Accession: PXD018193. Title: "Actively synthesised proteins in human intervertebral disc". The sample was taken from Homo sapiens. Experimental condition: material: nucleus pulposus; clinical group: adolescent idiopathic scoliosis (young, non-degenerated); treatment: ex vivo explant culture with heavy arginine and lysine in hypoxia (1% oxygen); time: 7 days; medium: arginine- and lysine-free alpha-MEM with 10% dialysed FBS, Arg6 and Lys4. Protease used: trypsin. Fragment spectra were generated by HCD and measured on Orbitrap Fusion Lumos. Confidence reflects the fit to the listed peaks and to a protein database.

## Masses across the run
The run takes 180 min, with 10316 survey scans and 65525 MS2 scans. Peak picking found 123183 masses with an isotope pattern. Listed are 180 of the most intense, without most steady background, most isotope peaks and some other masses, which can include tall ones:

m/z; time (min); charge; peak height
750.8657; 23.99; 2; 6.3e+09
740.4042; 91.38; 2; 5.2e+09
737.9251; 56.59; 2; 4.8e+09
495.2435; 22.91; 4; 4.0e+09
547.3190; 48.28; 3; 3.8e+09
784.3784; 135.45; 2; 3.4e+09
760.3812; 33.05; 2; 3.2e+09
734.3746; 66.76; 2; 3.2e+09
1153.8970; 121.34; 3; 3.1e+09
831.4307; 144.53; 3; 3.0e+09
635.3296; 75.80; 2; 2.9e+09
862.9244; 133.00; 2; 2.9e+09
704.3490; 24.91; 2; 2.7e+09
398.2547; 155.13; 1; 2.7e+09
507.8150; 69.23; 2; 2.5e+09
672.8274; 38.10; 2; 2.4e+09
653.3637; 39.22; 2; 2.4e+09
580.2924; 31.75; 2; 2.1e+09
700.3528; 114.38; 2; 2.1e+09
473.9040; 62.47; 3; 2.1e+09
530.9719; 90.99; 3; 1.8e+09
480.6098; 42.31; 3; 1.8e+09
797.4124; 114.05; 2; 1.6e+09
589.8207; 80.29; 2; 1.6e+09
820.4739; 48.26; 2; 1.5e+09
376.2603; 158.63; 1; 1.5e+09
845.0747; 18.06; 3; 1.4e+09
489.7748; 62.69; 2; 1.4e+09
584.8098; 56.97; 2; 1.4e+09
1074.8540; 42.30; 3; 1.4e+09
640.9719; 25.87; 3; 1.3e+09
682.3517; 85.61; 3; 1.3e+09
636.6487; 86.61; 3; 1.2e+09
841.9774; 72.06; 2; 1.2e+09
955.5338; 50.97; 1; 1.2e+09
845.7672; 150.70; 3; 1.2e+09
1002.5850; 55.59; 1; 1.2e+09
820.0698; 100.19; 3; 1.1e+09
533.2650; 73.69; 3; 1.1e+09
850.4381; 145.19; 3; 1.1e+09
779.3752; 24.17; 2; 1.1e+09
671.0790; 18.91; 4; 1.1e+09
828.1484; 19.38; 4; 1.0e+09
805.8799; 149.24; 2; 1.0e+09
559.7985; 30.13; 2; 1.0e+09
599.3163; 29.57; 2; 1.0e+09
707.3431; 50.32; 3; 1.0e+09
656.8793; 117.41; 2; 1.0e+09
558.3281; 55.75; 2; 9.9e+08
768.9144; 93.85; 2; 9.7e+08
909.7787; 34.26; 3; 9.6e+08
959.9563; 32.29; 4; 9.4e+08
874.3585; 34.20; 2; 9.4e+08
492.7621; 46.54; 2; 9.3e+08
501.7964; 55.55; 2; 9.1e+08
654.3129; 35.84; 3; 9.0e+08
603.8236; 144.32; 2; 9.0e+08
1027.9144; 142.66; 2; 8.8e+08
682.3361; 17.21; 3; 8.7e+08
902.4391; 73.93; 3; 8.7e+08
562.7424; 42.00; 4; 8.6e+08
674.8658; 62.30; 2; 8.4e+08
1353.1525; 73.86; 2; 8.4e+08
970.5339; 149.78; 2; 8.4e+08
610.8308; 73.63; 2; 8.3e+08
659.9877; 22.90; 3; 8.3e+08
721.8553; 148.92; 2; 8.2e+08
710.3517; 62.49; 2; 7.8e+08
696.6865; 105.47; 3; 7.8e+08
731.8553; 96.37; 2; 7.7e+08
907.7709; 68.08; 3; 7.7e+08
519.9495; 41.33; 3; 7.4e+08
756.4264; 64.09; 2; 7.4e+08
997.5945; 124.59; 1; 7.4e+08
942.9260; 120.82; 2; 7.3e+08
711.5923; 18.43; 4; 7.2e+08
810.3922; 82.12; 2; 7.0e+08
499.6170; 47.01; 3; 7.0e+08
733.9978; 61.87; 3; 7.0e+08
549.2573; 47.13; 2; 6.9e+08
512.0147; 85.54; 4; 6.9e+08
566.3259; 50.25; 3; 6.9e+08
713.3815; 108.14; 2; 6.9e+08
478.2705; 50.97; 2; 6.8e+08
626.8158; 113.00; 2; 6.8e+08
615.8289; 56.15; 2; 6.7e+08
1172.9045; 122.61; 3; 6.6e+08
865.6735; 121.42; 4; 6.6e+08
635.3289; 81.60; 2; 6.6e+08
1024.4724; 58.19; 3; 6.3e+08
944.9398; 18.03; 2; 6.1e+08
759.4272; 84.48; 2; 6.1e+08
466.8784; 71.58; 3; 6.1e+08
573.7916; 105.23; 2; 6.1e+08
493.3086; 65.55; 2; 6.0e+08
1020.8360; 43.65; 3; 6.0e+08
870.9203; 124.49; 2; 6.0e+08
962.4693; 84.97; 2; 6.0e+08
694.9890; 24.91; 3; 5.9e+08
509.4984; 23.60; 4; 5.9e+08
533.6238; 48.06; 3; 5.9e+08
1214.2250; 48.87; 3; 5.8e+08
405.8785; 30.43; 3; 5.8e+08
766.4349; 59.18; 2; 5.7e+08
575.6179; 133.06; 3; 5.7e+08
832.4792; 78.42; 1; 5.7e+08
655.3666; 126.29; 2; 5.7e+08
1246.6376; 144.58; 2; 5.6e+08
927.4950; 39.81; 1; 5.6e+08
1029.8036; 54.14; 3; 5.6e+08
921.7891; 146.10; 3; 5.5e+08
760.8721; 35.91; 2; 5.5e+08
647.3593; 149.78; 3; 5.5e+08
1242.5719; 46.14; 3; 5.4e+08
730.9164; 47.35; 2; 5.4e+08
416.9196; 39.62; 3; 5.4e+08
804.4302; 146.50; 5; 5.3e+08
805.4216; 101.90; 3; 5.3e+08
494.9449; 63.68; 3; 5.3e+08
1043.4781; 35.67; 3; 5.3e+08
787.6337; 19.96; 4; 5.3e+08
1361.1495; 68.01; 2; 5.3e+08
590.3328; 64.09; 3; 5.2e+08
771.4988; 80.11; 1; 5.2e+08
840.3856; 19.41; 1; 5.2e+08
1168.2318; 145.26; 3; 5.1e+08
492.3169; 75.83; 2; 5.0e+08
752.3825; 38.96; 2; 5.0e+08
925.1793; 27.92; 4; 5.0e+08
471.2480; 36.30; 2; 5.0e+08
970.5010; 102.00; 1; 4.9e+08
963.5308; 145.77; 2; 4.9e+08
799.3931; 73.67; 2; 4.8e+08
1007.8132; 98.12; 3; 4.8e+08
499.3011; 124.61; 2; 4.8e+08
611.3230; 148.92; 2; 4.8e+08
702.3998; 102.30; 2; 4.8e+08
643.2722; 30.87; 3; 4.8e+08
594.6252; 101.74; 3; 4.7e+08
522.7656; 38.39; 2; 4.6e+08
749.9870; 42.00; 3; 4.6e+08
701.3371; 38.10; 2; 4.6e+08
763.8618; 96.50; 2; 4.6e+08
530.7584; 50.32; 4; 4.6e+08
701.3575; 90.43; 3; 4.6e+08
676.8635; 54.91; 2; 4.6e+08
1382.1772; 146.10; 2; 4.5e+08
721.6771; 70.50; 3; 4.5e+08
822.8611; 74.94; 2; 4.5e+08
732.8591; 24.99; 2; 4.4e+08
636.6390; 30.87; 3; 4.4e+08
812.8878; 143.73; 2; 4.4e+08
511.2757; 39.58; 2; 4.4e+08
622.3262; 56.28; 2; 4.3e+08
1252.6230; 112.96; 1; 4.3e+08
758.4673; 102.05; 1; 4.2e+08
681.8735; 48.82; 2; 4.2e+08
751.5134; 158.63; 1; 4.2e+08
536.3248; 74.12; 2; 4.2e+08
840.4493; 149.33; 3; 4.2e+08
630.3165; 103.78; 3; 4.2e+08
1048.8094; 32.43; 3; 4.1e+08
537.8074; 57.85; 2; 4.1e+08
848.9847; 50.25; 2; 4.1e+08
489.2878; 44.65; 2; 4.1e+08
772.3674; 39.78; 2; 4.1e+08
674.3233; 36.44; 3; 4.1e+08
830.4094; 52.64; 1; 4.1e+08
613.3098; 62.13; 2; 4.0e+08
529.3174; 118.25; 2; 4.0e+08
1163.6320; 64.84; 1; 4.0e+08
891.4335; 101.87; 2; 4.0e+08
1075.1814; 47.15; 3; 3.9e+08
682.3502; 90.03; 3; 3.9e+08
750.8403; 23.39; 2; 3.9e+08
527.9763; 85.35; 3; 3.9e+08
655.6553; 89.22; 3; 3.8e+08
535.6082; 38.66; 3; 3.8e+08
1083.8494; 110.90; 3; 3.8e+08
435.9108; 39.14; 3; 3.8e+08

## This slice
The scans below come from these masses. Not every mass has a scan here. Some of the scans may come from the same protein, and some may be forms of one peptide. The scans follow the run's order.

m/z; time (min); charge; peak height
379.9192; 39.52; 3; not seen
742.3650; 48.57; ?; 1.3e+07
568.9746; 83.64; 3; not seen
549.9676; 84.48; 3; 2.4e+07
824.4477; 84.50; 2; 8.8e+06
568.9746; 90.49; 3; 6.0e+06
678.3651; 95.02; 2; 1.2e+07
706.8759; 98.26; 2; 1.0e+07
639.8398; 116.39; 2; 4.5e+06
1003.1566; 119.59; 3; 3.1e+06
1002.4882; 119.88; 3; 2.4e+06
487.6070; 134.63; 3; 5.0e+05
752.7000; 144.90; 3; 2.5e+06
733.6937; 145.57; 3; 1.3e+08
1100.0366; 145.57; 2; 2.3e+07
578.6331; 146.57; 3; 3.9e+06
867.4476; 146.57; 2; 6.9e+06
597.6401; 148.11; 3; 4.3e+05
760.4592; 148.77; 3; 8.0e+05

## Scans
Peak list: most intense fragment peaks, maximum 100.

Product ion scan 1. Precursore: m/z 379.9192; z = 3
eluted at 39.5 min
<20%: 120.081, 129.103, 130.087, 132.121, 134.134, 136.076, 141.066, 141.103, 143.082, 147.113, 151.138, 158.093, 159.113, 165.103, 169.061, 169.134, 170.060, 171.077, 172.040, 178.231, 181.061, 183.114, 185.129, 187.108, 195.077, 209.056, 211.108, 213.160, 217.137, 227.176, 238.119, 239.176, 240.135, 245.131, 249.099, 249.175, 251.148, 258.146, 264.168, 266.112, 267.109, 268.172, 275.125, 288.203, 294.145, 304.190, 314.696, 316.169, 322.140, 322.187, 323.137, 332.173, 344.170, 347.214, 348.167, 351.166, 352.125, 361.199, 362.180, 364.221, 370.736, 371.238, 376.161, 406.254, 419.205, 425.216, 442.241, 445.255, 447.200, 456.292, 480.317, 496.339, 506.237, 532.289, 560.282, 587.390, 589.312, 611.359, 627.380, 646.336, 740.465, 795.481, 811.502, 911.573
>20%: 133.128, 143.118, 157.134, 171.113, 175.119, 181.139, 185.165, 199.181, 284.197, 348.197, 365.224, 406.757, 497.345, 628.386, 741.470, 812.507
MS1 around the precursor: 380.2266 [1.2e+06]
Annotated peaks:
181.139  y1 +R(+6.02)
268.172  y2 +S
365.224  y3 +P
183.114  y3(2+)
497.345  y4 +K(+4.03)
249.175  y4(2+)
628.386  y5 +M
314.696  y5(2+)
741.470  y6 +L
371.238  y6(2+)
812.507  y7 +A
406.757  y7(2+)
911.573  y8 +V
456.292  y8(2+)
227.176  b2 +LI
251.148  y2-NH3
347.214  y3-H2O
348.197  y3-NH3
480.317  y4-NH3
611.359  y5-NH3
795.481  y7-NH3
199.181  a2
143.118  internal VA-CO
157.134  internal AL-CO
171.113  internal VA
185.129  internal AL
185.165  internal IV-CO
213.160  internal IV
217.137  internal LM-CO
245.131  internal LM
264.168  internal MK(+4.03)
284.197  internal IVA
316.169  internal ALM
Peptide: LIVALMK(+4.03)PSR(+6.02) - firm

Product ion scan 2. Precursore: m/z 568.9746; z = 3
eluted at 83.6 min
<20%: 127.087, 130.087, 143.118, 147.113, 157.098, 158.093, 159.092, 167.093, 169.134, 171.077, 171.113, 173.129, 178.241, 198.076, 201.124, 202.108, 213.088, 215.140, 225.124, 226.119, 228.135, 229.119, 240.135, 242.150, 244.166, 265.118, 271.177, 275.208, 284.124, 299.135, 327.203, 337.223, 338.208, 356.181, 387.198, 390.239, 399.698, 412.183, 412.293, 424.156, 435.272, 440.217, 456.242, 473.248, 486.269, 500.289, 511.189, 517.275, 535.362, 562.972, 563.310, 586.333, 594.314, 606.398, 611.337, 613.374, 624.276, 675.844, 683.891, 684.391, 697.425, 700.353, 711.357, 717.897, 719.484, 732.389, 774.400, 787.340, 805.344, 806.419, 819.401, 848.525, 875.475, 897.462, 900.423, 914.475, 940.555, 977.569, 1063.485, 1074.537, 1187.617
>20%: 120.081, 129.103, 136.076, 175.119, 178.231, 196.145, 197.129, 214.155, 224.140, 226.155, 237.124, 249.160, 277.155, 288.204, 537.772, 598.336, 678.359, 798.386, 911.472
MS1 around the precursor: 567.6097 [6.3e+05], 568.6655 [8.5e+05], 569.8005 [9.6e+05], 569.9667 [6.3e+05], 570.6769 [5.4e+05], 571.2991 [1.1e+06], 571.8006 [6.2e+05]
Annotated peaks:
175.119  y1 +R
288.204  y2 +I
517.275  y4 +ND
711.357  y5 +H(+57.02)
356.181  y5(2+)
798.386  y6 +S
399.698  y6(2+)
911.472  y7 +L
456.242  y7(2+)
1074.537  y8 +Y
537.772  y8(2+)
1187.617  y9 +L
594.314  y9(2+)
675.844  y10(2+) +Y
732.389  y11(2+) +I
242.150  b2 +QL
158.093  y1-NH3
271.177  y2-NH3
224.140  b2-H2O
225.124  b2-NH3
337.223  b3-H2O
338.208  b3-NH3
500.289  b4-H2O
613.374  b5-H2O
700.353  b11-H2O(2+)
214.155  a2
562.972  precursor-H2O(3+)
390.239  internal LIY
424.156  internal H(+57.02)ND
440.217  internal YLY
511.189  internal SH(+57.02)ND
136.076  imm. Y
563.310  precursor-H2O(3+) isotope
Peptide: QLIYLYLSH(+57.02)NDIR - good

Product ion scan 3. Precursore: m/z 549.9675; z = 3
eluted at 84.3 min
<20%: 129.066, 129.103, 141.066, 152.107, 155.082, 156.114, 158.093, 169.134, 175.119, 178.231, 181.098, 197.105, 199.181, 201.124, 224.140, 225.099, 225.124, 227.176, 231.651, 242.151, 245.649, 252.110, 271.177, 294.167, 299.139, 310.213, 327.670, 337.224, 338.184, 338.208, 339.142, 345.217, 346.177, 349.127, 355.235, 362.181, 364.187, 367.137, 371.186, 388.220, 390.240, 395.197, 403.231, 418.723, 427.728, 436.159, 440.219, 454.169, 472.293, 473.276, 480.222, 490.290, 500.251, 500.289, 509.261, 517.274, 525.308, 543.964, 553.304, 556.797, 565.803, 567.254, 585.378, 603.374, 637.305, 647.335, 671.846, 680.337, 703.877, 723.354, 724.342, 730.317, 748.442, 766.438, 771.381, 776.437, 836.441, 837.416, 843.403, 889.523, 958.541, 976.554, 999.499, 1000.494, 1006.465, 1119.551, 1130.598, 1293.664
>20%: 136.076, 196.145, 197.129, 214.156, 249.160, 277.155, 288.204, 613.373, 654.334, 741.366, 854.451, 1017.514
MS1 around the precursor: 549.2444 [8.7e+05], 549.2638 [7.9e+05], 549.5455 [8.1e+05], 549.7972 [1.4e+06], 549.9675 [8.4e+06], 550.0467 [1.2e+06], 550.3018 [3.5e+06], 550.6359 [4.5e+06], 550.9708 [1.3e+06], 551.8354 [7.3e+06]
Compared with scan 2, the neutral mass is about 57.02 Da lighter. Recurring here: scan 2's b2, y1, y2 and y4. Shifted by that mass, divided by the ion's charge: scan 2's y5 to 654.334, y5(2+) to 327.670, y6 to 741.366, y6(2+) to 371.186, y7 to 854.451.
Annotated peaks:
175.119  y1 +R
288.204  y2 +I
403.231  y3 +D
517.274  y4 +N
654.334  y5 +H
327.670  y5(2+)
741.366  y6 +S
371.186  y6(2+)
854.451  y7 +L
427.728  y7(2+)
1017.514  y8 +Y
509.261  y8(2+)
1130.598  y9 +L
565.803  y9(2+)
1293.664  y10 +Y
647.335  y10(2+)
703.877  y11(2+) +I
242.151  b2 +QL
355.235  b3 +I
158.093  y1-NH3
271.177  y2-NH3
500.251  y4-NH3
637.305  y5-NH3
723.354  y6-H2O
724.342  y6-NH3
362.181  y6-H2O(2+)
836.441  y7-H2O
837.416  y7-NH3
418.723  y7-H2O(2+)
999.499  y8-H2O
1000.494  y8-NH3
556.797  y9-H2O(2+)
224.140  b2-H2O
225.124  b2-NH3
337.224  b3-H2O
338.208  b3-NH3
500.289  b4-H2O
613.373  b5-H2O
776.437  b6-H2O
889.523  b7-H2O
976.554  b8-H2O
671.846  b11-H2O(2+)
214.156  a2
543.964  precursor-H2O(3+)
197.105  internal SH-CO
199.181  internal LI-CO
201.124  internal LS
225.099  internal SH
227.176  internal LI
249.160  internal IY-CO
252.110  internal HN
277.155  internal IY
338.184  internal LSH
339.142  internal SHN
346.177  internal YLS-H2O
364.187  internal YLS
367.137  internal HND
390.240  internal LIY
440.219  internal YLY
454.169  internal SHND
480.222  internal HNDI
553.304  internal IYLY
136.076  imm. Y
Peptide: QLIYLYLSHNDIR - firm

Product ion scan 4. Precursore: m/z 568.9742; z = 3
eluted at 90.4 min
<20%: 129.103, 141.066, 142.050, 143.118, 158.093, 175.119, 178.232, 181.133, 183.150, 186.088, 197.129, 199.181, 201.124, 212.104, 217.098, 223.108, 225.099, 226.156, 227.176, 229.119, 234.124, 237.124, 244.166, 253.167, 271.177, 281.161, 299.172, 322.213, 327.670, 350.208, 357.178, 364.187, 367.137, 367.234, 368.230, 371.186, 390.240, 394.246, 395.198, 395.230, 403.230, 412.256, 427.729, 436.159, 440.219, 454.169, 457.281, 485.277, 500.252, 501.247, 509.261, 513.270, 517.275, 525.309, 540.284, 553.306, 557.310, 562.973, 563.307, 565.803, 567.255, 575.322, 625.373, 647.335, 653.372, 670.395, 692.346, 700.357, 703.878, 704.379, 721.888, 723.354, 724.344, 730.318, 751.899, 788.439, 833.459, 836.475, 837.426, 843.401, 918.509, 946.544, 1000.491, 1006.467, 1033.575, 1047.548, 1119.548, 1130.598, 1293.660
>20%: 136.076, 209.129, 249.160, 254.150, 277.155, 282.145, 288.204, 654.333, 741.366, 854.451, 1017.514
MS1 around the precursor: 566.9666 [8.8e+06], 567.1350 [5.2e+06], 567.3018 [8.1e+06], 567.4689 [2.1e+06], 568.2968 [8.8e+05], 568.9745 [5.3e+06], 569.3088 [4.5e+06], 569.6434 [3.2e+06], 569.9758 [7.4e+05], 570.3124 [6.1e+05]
Same precursor as scan 2, but 7 min later. A modification may sit on another residue here, which would move the fragments between the two sites. Recurring here: that scan's y1, y2 and y4.
Annotated peaks:
175.119  y1 +R
288.204  y2 +I
403.230  y3 +D
517.275  y4 +N
654.333  y5 +H
327.670  y5(2+)
741.366  y6 +S
371.186  y6(2+)
854.451  y7 +L
427.729  y7(2+)
1017.514  y8 +Y
509.261  y8(2+)
1130.598  y9 +L
565.803  y9(2+)
1293.660  y10 +Y
647.335  y10(2+)
703.878  y11(2+) +I
186.088  b1 +(+57.02)-Q
299.172  b2 +L
412.256  b3 +I
575.322  b4 +Y
500.252  y4-NH3
723.354  y6-H2O
724.344  y6-NH3
837.426  y7-NH3
1000.491  y8-NH3
751.899  y12-NH3(2+)
281.161  b2-H2O
282.145  b2-NH3
394.246  b3-H2O
395.230  b3-NH3
557.310  b4-H2O
670.395  b5-H2O
833.459  b6-H2O
946.544  b7-H2O
1033.575  b8-H2O
700.357  b11-H2O(2+)
158.093  a1
271.177  a2
562.973  precursor-H2O(3+)
199.181  internal LI-CO
201.124  internal LS
225.099  internal SH
227.176  internal LI
229.119  internal DI
249.160  internal IY-CO
277.155  internal IY
364.187  internal YLS
367.137  internal HND
390.240  internal LIY
440.219  internal YLY
454.169  internal SHND
501.247  internal YLSH
553.306  internal IYLY
136.076  imm. Y
563.307  precursor-H2O(3+) isotope
704.379  y11(2+) isotope
Peptide: (+57.02)-QLIYLYLSHNDIR - fair

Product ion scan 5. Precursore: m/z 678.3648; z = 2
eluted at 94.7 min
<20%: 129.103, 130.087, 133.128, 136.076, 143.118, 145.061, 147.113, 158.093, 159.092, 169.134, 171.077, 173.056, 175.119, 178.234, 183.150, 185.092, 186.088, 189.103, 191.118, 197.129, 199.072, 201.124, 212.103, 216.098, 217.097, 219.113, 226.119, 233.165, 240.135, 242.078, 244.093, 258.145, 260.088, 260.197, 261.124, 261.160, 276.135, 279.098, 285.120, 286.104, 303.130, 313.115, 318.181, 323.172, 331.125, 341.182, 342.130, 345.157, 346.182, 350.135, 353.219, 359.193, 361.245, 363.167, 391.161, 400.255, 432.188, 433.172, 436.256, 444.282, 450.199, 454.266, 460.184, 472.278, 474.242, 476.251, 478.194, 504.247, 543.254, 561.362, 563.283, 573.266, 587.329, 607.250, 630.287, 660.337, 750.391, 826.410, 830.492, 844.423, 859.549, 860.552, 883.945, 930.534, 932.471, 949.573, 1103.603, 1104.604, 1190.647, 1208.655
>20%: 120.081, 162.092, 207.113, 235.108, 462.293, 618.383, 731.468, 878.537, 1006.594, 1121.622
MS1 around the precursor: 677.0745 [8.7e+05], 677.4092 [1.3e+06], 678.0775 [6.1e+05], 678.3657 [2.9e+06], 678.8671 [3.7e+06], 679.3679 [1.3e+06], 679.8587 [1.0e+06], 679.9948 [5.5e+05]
Annotated peaks:
147.113  y1 +K
260.197  y2 +L
361.245  y3 +T
462.293  y4 +T
561.362  y5 +V
618.383  y6 +G
731.468  y7 +L
878.537  y8 +F
949.573  y9 +A
1006.594  y10 +G
1121.622  y11 +D
1208.655  y12 +S
235.108  b2 +FS
350.135  b3 +D
478.194  b5 +GA
129.103  y1-H2O
130.087  y1-NH3
444.282  y4-H2O
1103.603  y11-H2O
1104.604  y11-NH3
1190.647  y12-H2O
217.097  b2-H2O
460.184  b5-H2O
607.250  b6-H2O
207.113  a2
450.199  a5
145.061  internal DG-CO
173.056  internal DG
191.118  internal AF-CO
201.124  internal VT
219.113  internal AF
233.165  internal FL-CO
240.135  internal GVT-H2O
242.078  internal SDG-H2O
244.093  internal DGA
258.145  internal GVT
260.088  internal SDG
261.160  internal FL
276.135  internal GAF
318.181  internal FLG
331.125  internal SDGA
359.193  internal GVTT
391.161  internal DGAF
120.081  imm. F
Peptide: FSDGAFLGVTTLK - firm

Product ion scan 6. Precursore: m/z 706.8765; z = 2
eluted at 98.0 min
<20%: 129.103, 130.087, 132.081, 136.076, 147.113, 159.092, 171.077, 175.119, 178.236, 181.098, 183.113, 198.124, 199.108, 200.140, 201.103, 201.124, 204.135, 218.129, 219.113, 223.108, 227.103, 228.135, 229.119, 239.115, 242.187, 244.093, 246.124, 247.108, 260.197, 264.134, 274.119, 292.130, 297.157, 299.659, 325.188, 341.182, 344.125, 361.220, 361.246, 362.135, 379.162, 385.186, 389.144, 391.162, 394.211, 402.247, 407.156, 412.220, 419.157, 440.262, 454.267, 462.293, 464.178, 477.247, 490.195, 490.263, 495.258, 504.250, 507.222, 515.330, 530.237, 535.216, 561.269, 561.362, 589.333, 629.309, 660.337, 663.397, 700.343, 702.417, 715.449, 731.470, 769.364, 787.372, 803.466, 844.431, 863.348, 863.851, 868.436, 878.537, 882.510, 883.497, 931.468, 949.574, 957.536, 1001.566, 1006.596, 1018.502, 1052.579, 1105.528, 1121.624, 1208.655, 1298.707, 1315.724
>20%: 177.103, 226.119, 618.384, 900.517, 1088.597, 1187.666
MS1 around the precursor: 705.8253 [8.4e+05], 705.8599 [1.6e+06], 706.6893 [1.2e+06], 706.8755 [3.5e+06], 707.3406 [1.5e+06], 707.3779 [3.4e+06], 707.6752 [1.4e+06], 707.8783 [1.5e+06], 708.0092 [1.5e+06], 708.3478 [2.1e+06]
Against scan 5, this peptide measures about 57.02 Da heavier. Shared peaks include that scan's y5, y6, y7, y8, y9, y10, y11 and y12. Moved by the same mass: that scan's b2 to 292.130, b3 to 407.156, b5 to 535.216.
Annotated peaks:
147.113  y1 +K
260.197  y2 +L
361.246  y3 +T
462.293  y4 +T
561.362  y5 +V
618.384  y6 +G
731.470  y7 +L
878.537  y8 +F
949.574  y9 +A
1006.596  y10 +G
1121.624  y11 +D
1208.655  y12 +S
292.130  b2 +(+57.02)-FS
407.156  b3 +D
464.178  b4 +G
535.216  b5 +A
129.103  y1-H2O
130.087  y1-NH3
242.187  y2-H2O
274.119  b2-H2O
389.144  b3-H2O
177.103  a1
264.134  a2
379.162  a3
507.222  a5
244.093  internal DGA
391.162  internal DGAF
Peptide: (+57.02)-FSDGAFLGVTTLK - good

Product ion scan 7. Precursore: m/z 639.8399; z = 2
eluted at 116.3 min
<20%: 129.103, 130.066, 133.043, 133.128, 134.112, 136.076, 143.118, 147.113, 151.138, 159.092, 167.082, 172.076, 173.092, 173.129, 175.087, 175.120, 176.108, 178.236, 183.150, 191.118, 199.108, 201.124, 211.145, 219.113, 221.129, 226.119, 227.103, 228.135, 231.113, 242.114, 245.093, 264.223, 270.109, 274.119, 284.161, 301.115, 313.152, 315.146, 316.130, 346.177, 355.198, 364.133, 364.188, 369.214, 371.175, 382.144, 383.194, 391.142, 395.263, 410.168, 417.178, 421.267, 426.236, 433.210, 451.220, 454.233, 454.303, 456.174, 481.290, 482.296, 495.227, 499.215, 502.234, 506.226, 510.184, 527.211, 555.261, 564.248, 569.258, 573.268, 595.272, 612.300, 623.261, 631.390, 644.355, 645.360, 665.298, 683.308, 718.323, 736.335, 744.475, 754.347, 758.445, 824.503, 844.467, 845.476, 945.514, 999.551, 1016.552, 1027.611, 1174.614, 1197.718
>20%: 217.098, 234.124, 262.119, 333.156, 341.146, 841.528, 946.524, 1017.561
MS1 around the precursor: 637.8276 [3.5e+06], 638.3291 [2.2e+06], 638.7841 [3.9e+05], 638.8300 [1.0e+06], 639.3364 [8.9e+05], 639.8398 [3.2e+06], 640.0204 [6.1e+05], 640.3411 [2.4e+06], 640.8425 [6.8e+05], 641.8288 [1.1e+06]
Annotated peaks:
151.138  y1 +K(+4.03)
264.223  y2 +I
395.263  y3 +M
482.296  y4 +S
645.360  y5 +Y
758.445  y6 +L
845.476  y7 +S
946.524  y8 +T
1017.561  y9 +A
262.119  b2 +NF
333.156  b3 +A
133.128  y1-H2O
134.112  y1-NH3
999.551  y9-H2O
245.093  b2-NH3
315.146  b3-H2O
316.130  b3-NH3
417.178  b4-NH3
234.124  a2
173.092  internal AT
173.129  internal SL-CO
191.118  internal FA-CO
201.124  internal SL
219.113  internal FA
346.177  internal SLY-H2O
364.133  internal YSM-H2O
364.188  internal SLY
382.144  internal YSM
451.220  internal SLYS
495.227  internal LYSM
136.076  imm. Y
Peptide: NFATSLYSMIK(+4.03) - firm

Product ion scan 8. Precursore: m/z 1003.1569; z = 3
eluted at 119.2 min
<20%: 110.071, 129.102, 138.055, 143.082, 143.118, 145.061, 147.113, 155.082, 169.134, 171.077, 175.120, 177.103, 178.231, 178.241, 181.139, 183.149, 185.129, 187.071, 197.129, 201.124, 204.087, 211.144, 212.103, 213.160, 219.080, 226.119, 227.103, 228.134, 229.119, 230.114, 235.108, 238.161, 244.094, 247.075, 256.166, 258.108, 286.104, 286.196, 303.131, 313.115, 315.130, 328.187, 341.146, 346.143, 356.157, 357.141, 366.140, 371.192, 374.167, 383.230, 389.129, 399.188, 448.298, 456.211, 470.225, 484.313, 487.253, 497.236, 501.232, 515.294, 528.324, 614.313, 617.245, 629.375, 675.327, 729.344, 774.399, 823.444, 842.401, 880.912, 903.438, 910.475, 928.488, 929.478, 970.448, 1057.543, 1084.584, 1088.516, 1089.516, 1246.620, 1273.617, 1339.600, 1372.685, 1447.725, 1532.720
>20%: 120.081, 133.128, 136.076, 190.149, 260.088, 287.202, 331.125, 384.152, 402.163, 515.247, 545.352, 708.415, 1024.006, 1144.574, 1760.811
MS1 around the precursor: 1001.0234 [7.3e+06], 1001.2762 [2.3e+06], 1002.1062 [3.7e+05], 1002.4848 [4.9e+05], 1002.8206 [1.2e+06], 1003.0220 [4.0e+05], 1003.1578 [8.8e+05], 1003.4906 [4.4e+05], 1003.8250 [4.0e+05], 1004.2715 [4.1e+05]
Annotated peaks:
181.139  y1 +R(+6.02)
238.161  y2 +G
448.298  y4 +PL
545.352  y5 +P
708.415  y6 +Y
823.444  y7 +D
910.475  y8 +S
1057.543  y9 +F
1144.574  y10 +S
1273.617  y11 +E
1372.685  y12 +V
1532.720  y13 +C(+57.02)
1760.811  y15 +PM
880.912  y15(2+)
145.061  b2 +SG
260.088  b3 +D
331.125  b4 +A
402.163  b5 +A
515.247  b6 +I
614.313  b7 +V
729.344  b8 +D
528.324  y5-NH3
313.115  b4-H2O
384.152  b5-H2O
497.236  b6-H2O
303.131  a4
374.167  a5
487.253  a6
143.082  internal AA
155.082  internal PG
169.134  internal VP-CO
183.149  internal PL-CO
185.129  internal AI
187.071  internal DA
197.129  internal VP
201.124  internal VE-CO
211.144  internal PL
213.160  internal IV
219.080  internal DM-CO
229.119  internal VE
235.108  internal SF
244.094  internal GDA
247.075  internal DM
256.166  internal AAI
258.108  internal DAA
315.130  internal GDAA
328.187  internal IVD
346.143  internal VDM
371.192  internal DAAI
389.129  internal PMC(+57.02)
617.245  internal PMC(+57.02)VE
120.081  imm. F
136.076  imm. Y
Peptide: SGDAAIVDMVPGK(+6.02)PMC(+57.02)VESFSDYPPLGR(+6.02) - firm

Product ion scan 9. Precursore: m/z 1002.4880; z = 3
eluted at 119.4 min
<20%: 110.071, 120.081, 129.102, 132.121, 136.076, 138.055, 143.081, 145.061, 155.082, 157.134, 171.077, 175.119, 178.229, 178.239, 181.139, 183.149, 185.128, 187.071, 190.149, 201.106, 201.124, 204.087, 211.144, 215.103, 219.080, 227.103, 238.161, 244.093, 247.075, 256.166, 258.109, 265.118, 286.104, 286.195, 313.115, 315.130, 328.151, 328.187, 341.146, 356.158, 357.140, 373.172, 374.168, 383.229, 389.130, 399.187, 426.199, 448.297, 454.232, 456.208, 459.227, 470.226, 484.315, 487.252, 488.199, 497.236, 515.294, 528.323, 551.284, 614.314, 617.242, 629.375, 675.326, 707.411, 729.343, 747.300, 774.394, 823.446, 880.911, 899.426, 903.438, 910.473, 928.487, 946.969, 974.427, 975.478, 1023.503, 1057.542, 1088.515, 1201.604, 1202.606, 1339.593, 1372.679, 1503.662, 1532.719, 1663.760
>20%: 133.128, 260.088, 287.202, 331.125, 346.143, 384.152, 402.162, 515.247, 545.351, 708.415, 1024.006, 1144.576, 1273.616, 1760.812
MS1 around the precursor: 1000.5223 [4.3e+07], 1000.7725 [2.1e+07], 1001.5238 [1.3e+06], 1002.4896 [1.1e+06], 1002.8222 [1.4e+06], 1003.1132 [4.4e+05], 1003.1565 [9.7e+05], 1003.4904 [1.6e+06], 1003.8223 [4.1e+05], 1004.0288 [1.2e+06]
Against scan 8, the neutral mass is about 2.01 Da lighter. The peaks in common include scan 8's y8, y9, y10, y11, y12, y13, y15 and y15(2+).
Annotated peaks:
181.139  y1 +R(+6.02)
238.161  y2 +G
448.297  y4 +PL
545.351  y5 +P
708.415  y6 +Y
823.446  y7 +D
910.473  y8 +S
1057.542  y9 +F
1144.576  y10 +S
1273.616  y11 +E
1372.679  y12 +V
1532.719  y13 +C(+57.02)
1663.760  y14 +M
1760.812  y15 +P
880.911  y15(2+)
946.969  y16(2+) +K(+4.03)
975.478  y17(2+) +G
1024.006  y18(2+) +P
145.061  b2 +SG
260.088  b3 +D
331.125  b4 +A
402.162  b5 +A
515.247  b6 +I
614.314  b7 +V
729.343  b8 +D
528.323  y5-NH3
313.115  b4-H2O
384.152  b5-H2O
497.236  b6-H2O
374.168  a5
487.252  a6
143.081  internal AA
155.082  internal PG
157.134  internal AI-CO
183.149  internal PL-CO
185.128  internal AI
187.071  internal DA
190.149  internal GK(+4.03)
211.144  internal PL
215.103  internal VD
219.080  internal DM-CO
244.093  internal GDA
247.075  internal DM
256.166  internal AAI
258.109  internal DAA
287.202  internal PGK(+4.03)
315.130  internal GDAA
328.187  internal IVD
346.143  internal VDM
389.130  internal PMC(+57.02)
459.227  internal IVDM
488.199  internal PMC(+57.02)V
515.294  internal PGK(+4.03)PM
617.242  internal PMC(+57.02)VE
675.326  internal PGK(+4.03)PMC(+57.02)
120.081  imm. F
136.076  imm. Y
Peptide: SGDAAIVDMVPGK(+4.03)PMC(+57.02)VESFSDYPPLGR(+6.02) - firm

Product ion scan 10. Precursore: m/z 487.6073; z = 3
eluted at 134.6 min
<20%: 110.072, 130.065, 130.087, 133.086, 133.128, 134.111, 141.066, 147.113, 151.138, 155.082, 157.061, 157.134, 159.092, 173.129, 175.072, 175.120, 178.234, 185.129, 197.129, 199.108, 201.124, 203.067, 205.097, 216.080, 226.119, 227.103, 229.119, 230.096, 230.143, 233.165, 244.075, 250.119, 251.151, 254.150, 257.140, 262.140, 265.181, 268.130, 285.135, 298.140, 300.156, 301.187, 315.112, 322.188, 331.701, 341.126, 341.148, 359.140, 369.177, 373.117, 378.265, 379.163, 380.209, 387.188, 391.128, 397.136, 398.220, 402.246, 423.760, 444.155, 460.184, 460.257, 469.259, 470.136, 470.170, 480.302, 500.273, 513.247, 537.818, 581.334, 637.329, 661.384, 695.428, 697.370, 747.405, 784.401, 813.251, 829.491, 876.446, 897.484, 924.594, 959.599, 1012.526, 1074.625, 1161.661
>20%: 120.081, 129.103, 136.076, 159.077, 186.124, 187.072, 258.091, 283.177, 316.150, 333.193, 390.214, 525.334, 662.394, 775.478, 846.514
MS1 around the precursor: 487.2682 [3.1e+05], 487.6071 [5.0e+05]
Annotated peaks:
151.138  y1 +K(+4.03)
265.181  y2 +N
378.265  y3 +L
525.334  y4 +F
662.394  y5 +H
331.701  y5(2+)
775.478  y6 +L
846.514  y7 +A
423.760  y7(2+)
959.599  y8 +L
480.302  y8(2+)
1074.625  y9 +D
537.818  y9(2+)
1161.661  y10 +S
581.334  y10(2+)
187.072  b2 +DA
300.156  b3 +L
387.188  b4 +S
133.128  y1-H2O
134.111  y1-NH3
829.491  y7-NH3
369.177  b4-H2O
159.077  a2
298.140  internal LSD-H2O
316.150  internal LSD
322.188  internal ALH
398.220  internal LHF
469.259  internal ALHF
110.072  imm. H
120.081  imm. F
Peptide: DALSDLALHFLNK(+4.03) - firm

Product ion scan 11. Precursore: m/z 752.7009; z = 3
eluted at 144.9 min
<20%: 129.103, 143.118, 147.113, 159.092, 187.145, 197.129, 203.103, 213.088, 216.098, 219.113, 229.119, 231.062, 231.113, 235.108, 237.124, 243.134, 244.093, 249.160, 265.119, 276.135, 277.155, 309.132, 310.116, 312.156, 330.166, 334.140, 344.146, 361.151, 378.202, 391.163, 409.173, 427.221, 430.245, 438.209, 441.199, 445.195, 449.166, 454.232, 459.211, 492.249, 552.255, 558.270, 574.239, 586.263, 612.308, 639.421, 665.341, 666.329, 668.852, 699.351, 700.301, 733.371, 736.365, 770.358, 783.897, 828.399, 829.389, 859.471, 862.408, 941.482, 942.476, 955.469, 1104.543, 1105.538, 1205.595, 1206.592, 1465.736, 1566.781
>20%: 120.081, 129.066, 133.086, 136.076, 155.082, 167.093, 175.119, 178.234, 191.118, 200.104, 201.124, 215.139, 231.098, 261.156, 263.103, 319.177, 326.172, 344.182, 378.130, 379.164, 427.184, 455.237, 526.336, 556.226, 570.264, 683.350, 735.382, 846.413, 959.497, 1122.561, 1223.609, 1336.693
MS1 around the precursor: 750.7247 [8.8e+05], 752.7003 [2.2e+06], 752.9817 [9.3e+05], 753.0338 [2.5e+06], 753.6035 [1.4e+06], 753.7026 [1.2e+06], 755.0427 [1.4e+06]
Annotated peaks:
147.113  y1 +K
261.156  y2 +N
455.237  y3 +H(+57.02)
570.264  y4 +D
683.350  y5 +L
846.413  y6 +Y
959.497  y7 +L
1122.561  y8 +Y
1223.609  y9 +T
612.308  y9(2+)
1336.693  y10 +L
668.852  y10(2+)
1465.736  y11 +E
733.371  y11(2+)
1566.781  y12 +T
783.897  y12(2+)
955.469  y15(2+) +DDL
129.066  b2 +AG
200.104  b3 +A
129.103  y1-H2O
438.209  y3-NH3
552.255  y4-H2O
665.341  y5-H2O
666.329  y5-NH3
828.399  y6-H2O
829.389  y6-NH3
941.482  y7-H2O
942.476  y7-NH3
1104.543  y8-H2O
1105.538  y8-NH3
1205.595  y9-H2O
1206.592  y9-NH3
187.145  internal LT-CO
191.118  internal AF-CO
197.129  internal LT-H2O
201.124  internal DL-CO
203.103  internal TE-CO
213.088  internal TE-H2O
215.139  internal LT
219.113  internal AF
229.119  internal DL
231.062  internal DD
231.098  internal TE
235.108  internal FD-CO
237.124  internal TY-CO
243.134  internal EL
249.160  internal YL-CO
263.103  internal FD
265.119  internal TY
276.135  internal GAF
277.155  internal YL
309.132  internal H(+57.02)N
310.116  internal DH(+57.02)
312.156  internal DLT-H2O
326.172  internal LTE-H2O
330.166  internal DLT
334.140  internal AFD
344.146  internal DDL
344.182  internal LTE
378.130  internal FDD
378.202  internal LTY
391.163  internal GAFD
445.195  internal DDLT
449.166  internal AFDD
459.211  internal DLTE
586.263  internal YLDH(+57.02)
120.081  imm. F
136.076  imm. Y
Peptide: AGAFDDLTELTYLYLDH(+57.02)NK - good

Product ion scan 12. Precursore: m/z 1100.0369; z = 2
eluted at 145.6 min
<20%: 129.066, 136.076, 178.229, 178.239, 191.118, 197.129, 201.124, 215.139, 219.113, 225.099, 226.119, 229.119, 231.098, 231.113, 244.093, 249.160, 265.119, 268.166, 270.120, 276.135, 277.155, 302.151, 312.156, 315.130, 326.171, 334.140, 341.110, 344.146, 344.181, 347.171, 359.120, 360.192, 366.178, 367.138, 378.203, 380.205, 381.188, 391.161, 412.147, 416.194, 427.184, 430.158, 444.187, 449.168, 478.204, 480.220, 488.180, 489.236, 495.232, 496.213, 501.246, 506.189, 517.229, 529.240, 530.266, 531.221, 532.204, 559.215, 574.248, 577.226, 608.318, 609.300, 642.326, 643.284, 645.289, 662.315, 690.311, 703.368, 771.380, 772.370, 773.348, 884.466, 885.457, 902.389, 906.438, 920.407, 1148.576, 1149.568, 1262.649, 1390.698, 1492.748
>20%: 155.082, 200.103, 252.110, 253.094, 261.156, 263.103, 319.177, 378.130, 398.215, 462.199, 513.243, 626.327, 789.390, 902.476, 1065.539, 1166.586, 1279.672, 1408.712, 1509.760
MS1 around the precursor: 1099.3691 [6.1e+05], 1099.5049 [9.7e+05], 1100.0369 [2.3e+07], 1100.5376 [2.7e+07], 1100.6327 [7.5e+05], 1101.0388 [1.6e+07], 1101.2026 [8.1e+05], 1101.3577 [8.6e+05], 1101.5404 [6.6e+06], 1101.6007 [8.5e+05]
Compared with scan 11, this peptide measures about 57.02 Da lighter. Shared peaks include scan 11's b2, b3 and y2. Shifted by that mass: scan 11's y3 to 398.215, y4 to 513.243, y5 to 626.327, y6 to 789.390, y7 to 902.476.
Annotated peaks:
261.156  y2 +NK
398.215  y3 +H
513.243  y4 +D
626.327  y5 +L
789.390  y6 +Y
902.476  y7 +L
1065.539  y8 +Y
1166.586  y9 +T
1279.672  y10 +L
1408.712  y11 +E
1509.760  y12 +T
129.066  b2 +AG
200.103  b3 +A
347.171  b4 +F
462.199  b5 +D
577.226  b6 +D
690.311  b7 +L
920.407  b9 +TE
380.205  y3-H2O
381.188  y3-NH3
495.232  y4-H2O
496.213  y4-NH3
608.318  y5-H2O
609.300  y5-NH3
771.380  y6-H2O
772.370  y6-NH3
884.466  y7-H2O
1148.576  y9-H2O
1149.568  y9-NH3
1262.649  y10-NH3
1390.698  y11-H2O
1492.748  y12-NH3
444.187  b5-H2O
559.215  b6-H2O
773.348  b8-H2O
902.389  b9-H2O
319.177  a4
662.315  a7
191.118  internal AF-CO
197.129  internal LT-H2O
201.124  internal DL-CO
215.139  internal LT
219.113  internal AF
225.099  internal DH-CO
229.119  internal DL
231.098  internal TE
249.160  internal YL-CO
252.110  internal HN
253.094  internal DH
263.103  internal FD
265.119  internal TY
276.135  internal GAF
277.155  internal YL
326.171  internal LTE-H2O
334.140  internal AFD
344.146  internal DDL
344.181  internal LTE
360.192  internal LTY-H2O
366.178  internal LDH
367.138  internal DHN
378.130  internal FDD
378.203  internal LTY
391.161  internal GAFD
449.168  internal AFDD
480.220  internal LDHN
529.240  internal YLDH
136.076  imm. Y
Peptide: AGAFDDLTELTYLYLDHNK - firm

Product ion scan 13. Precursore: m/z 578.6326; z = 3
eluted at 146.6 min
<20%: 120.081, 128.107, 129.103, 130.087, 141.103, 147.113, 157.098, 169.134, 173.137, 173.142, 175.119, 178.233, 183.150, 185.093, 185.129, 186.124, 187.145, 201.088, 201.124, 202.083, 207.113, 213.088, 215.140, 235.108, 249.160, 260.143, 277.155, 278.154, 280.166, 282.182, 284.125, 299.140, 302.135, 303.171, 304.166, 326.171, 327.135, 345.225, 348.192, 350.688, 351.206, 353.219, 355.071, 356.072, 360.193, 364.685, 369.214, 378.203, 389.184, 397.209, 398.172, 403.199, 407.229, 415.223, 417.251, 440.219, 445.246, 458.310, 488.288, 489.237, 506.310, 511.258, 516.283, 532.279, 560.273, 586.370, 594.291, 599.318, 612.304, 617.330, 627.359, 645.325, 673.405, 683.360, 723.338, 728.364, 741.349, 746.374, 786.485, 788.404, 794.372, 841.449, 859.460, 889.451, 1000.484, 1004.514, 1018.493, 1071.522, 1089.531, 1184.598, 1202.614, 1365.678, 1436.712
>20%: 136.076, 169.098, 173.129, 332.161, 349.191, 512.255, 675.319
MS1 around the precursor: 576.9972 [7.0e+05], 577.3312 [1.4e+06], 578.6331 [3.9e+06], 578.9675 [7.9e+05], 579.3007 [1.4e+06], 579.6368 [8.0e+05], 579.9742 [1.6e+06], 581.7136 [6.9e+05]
Annotated peaks:
147.113  y1 +K
278.154  y2 +M
349.191  y3 +A
512.255  y4 +Y
675.319  y5 +Y
788.404  y6 +L
889.451  y7 +T
1018.493  y8 +E
1089.531  y9 +A
1202.614  y10 +L
1365.678  y11 +Y
1436.712  y12 +A
201.124  b2 +SI
369.214  b4 +PA
532.279  b5 +Y
129.103  y1-H2O
130.087  y1-NH3
260.143  y2-H2O
332.161  y3-NH3
1000.484  y8-H2O
1071.522  y9-H2O
1184.598  y10-H2O
280.166  b3-H2O
351.206  b4-H2O
173.129  a2
141.103  internal PA-CO
169.098  internal PA
185.129  internal LA
187.145  internal TL-CO
201.088  internal AE
207.113  internal AY-CO
215.140  internal TL
235.108  internal AY
249.160  internal YL-CO
277.155  internal YL
282.182  internal IPA
284.125  internal AET-H2O
299.140  internal YY-CO
302.135  internal AET
327.135  internal YY
348.192  internal AYL
360.193  internal TLY-H2O
378.203  internal TLY
398.172  internal YYA
415.223  internal LAET
440.219  internal LYY
445.246  internal IPAY
511.258  internal LYYA
516.283  internal PAYLA
645.325  internal PAYLAE
136.076  imm. Y
Peptide: SIPAYLAETLYYAMK - firm

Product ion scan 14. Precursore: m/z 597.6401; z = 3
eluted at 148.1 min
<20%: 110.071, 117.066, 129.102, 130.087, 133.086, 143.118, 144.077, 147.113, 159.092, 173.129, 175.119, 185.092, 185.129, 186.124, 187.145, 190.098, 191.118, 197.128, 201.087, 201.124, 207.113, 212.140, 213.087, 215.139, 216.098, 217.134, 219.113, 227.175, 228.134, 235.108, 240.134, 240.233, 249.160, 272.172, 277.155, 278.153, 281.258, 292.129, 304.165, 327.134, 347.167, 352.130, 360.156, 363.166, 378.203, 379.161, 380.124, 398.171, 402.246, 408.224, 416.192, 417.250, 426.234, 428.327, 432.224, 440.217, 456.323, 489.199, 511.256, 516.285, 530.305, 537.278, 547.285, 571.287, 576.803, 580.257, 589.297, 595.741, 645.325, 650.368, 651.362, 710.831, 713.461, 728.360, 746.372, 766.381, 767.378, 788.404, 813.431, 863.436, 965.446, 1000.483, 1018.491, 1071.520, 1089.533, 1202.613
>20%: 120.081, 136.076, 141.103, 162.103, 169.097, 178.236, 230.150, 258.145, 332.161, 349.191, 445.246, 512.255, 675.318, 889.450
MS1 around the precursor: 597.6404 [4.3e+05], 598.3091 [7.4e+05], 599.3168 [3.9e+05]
Relative to scan 13, the neutral mass is about 57.02 Da heavier. The peaks in common include that scan's y3, y4, y5, y6, y7, y8, y9 and y10. Moved by the same mass: that scan's b2 to 258.145, b4 to 426.234, b5 to 589.297.
Annotated peaks:
147.113  y1 +K
278.153  y2 +M
349.191  y3 +A
512.255  y4 +Y
675.318  y5 +Y
788.404  y6 +L
889.450  y7 +T
1018.491  y8 +E
1089.533  y9 +A
1202.613  y10 +L
258.145  b2 +(+57.02)-SI
426.234  b4 +PA
589.297  b5 +Y
129.102  y1-H2O
130.087  y1-NH3
332.161  y3-NH3
1000.483  y8-H2O
1071.520  y9-H2O
240.134  b2-H2O
408.224  b4-H2O
571.287  b5-H2O
117.066  a1
230.150  a2
141.103  internal PA-CO
169.097  internal PA
185.129  internal LA
187.145  internal TL-CO
197.128  internal TL-H2O
201.087  internal AE
207.113  internal AY-CO
215.139  internal TL
235.108  internal AY
249.160  internal YL-CO
277.155  internal YL
327.134  internal YY
378.203  internal TLY
398.171  internal YYA
440.217  internal LYY
445.246  internal IPAY
511.256  internal LYYA
516.285  internal PAYLA
645.325  internal PAYLAE
136.076  imm. Y
Peptide: (+57.02)-SIPAYLAETLYYAMK - tentative

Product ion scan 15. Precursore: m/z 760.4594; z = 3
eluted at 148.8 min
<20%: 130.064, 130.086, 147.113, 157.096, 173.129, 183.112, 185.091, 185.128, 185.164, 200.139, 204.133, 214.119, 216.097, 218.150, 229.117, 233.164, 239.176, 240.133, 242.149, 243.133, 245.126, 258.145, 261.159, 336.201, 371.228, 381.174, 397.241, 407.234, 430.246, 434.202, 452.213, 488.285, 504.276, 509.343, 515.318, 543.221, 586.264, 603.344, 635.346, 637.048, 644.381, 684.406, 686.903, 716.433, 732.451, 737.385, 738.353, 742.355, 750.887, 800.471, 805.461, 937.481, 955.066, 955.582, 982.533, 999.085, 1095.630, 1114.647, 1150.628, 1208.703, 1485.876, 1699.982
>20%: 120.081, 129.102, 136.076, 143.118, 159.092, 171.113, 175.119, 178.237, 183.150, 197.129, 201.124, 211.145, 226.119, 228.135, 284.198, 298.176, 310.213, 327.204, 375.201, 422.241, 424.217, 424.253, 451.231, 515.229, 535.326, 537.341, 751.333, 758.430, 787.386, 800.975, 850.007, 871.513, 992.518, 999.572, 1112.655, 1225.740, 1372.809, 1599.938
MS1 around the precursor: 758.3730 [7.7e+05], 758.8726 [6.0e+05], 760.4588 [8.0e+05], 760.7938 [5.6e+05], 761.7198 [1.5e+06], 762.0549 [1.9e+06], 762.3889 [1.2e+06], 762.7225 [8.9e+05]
Annotated peaks:
175.119  y1 +R
644.381  y5
758.430  y6 +N
871.513  y7 +L
999.572  y8 +Q
1112.655  y9 +L
1225.740  y10 +I
1372.809  y11 +F
686.903  y11(2+)
1599.938  y13 +NL
800.471  y13(2+)
850.007  y14(2+) +V
955.066  y16(2+) +PL
171.113  b2 +GL
284.198  b3 +L
371.228  b4 +S
200.139  y3-NH3(2+)
1095.630  y9-NH3
1208.703  y10-NH3
143.118  a2
298.176  internal LSP
310.213  internal PLV
327.204  internal LVN
375.201  internal NLF
424.253  internal PLVN
488.285  internal NLFI
537.341  internal PLVNL
684.406  internal PLVNLF
120.081  imm. F
800.975  y13(2+) isotope
Peptide: GLLSPLVNLFILQLNNNKIR - firm

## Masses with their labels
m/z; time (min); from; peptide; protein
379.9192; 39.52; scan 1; LIVALMK(+4.03)PSR(+6.02); ANXA5
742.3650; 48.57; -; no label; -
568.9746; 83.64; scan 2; QLIYLYLSH(+57.02)NDIR; CHAD
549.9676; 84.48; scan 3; QLIYLYLSHNDIR; CHAD
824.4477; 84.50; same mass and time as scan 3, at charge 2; QLIYLYLSHNDIR; CHAD
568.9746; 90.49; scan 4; (+57.02)-QLIYLYLSHNDIR (uncertain); CHAD, if the peptide is right
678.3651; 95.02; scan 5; FSDGAFLGVTTLK; CHAD
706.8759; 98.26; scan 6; (+57.02)-FSDGAFLGVTTLK; CHAD
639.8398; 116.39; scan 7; NFATSLYSMIK(+4.03); ANXA5
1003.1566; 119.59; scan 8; SGDAAIVDMVPGK(+6.02)PMC(+57.02)VESFSDYPPLGR(+6.02); EEF1A1 (or a close relative)
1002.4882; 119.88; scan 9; SGDAAIVDMVPGK(+4.03)PMC(+57.02)VESFSDYPPLGR(+6.02); EEF1A1 (or a close relative)
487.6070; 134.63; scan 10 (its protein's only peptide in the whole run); DALSDLALHFLNK(+4.03); CCT4 (rests on one peptide)
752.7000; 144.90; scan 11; AGAFDDLTELTYLYLDH(+57.02)NK; CHAD
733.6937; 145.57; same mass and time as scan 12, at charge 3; AGAFDDLTELTYLYLDHNK; CHAD
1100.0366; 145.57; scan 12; AGAFDDLTELTYLYLDHNK; CHAD
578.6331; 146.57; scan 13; SIPAYLAETLYYAMK; ANXA5
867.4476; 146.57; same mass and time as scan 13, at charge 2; SIPAYLAETLYYAMK; ANXA5
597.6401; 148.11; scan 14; (+57.02)-SIPAYLAETLYYAMK (uncertain); ANXA5, if the peptide is right
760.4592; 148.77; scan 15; GLLSPLVNLFILQLNNNKIR; CHAD

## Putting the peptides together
- Scans 1, 7 and 13: 3 peptides of Annexin A5 (ANXA5, P08758). These scans cover residues 80-89, 246-260 and 291-301 of its 320 residues. Scan 14 may belong here too.
- Scans 2, 3, 5, 6, 11, 12 and 15: 4 peptides of Chondroadherin (CHAD, O15335). These scans cover residues 100-112, 116-134, 141-160 and 259-271 of its 359 residues. Scan 4 may belong here too.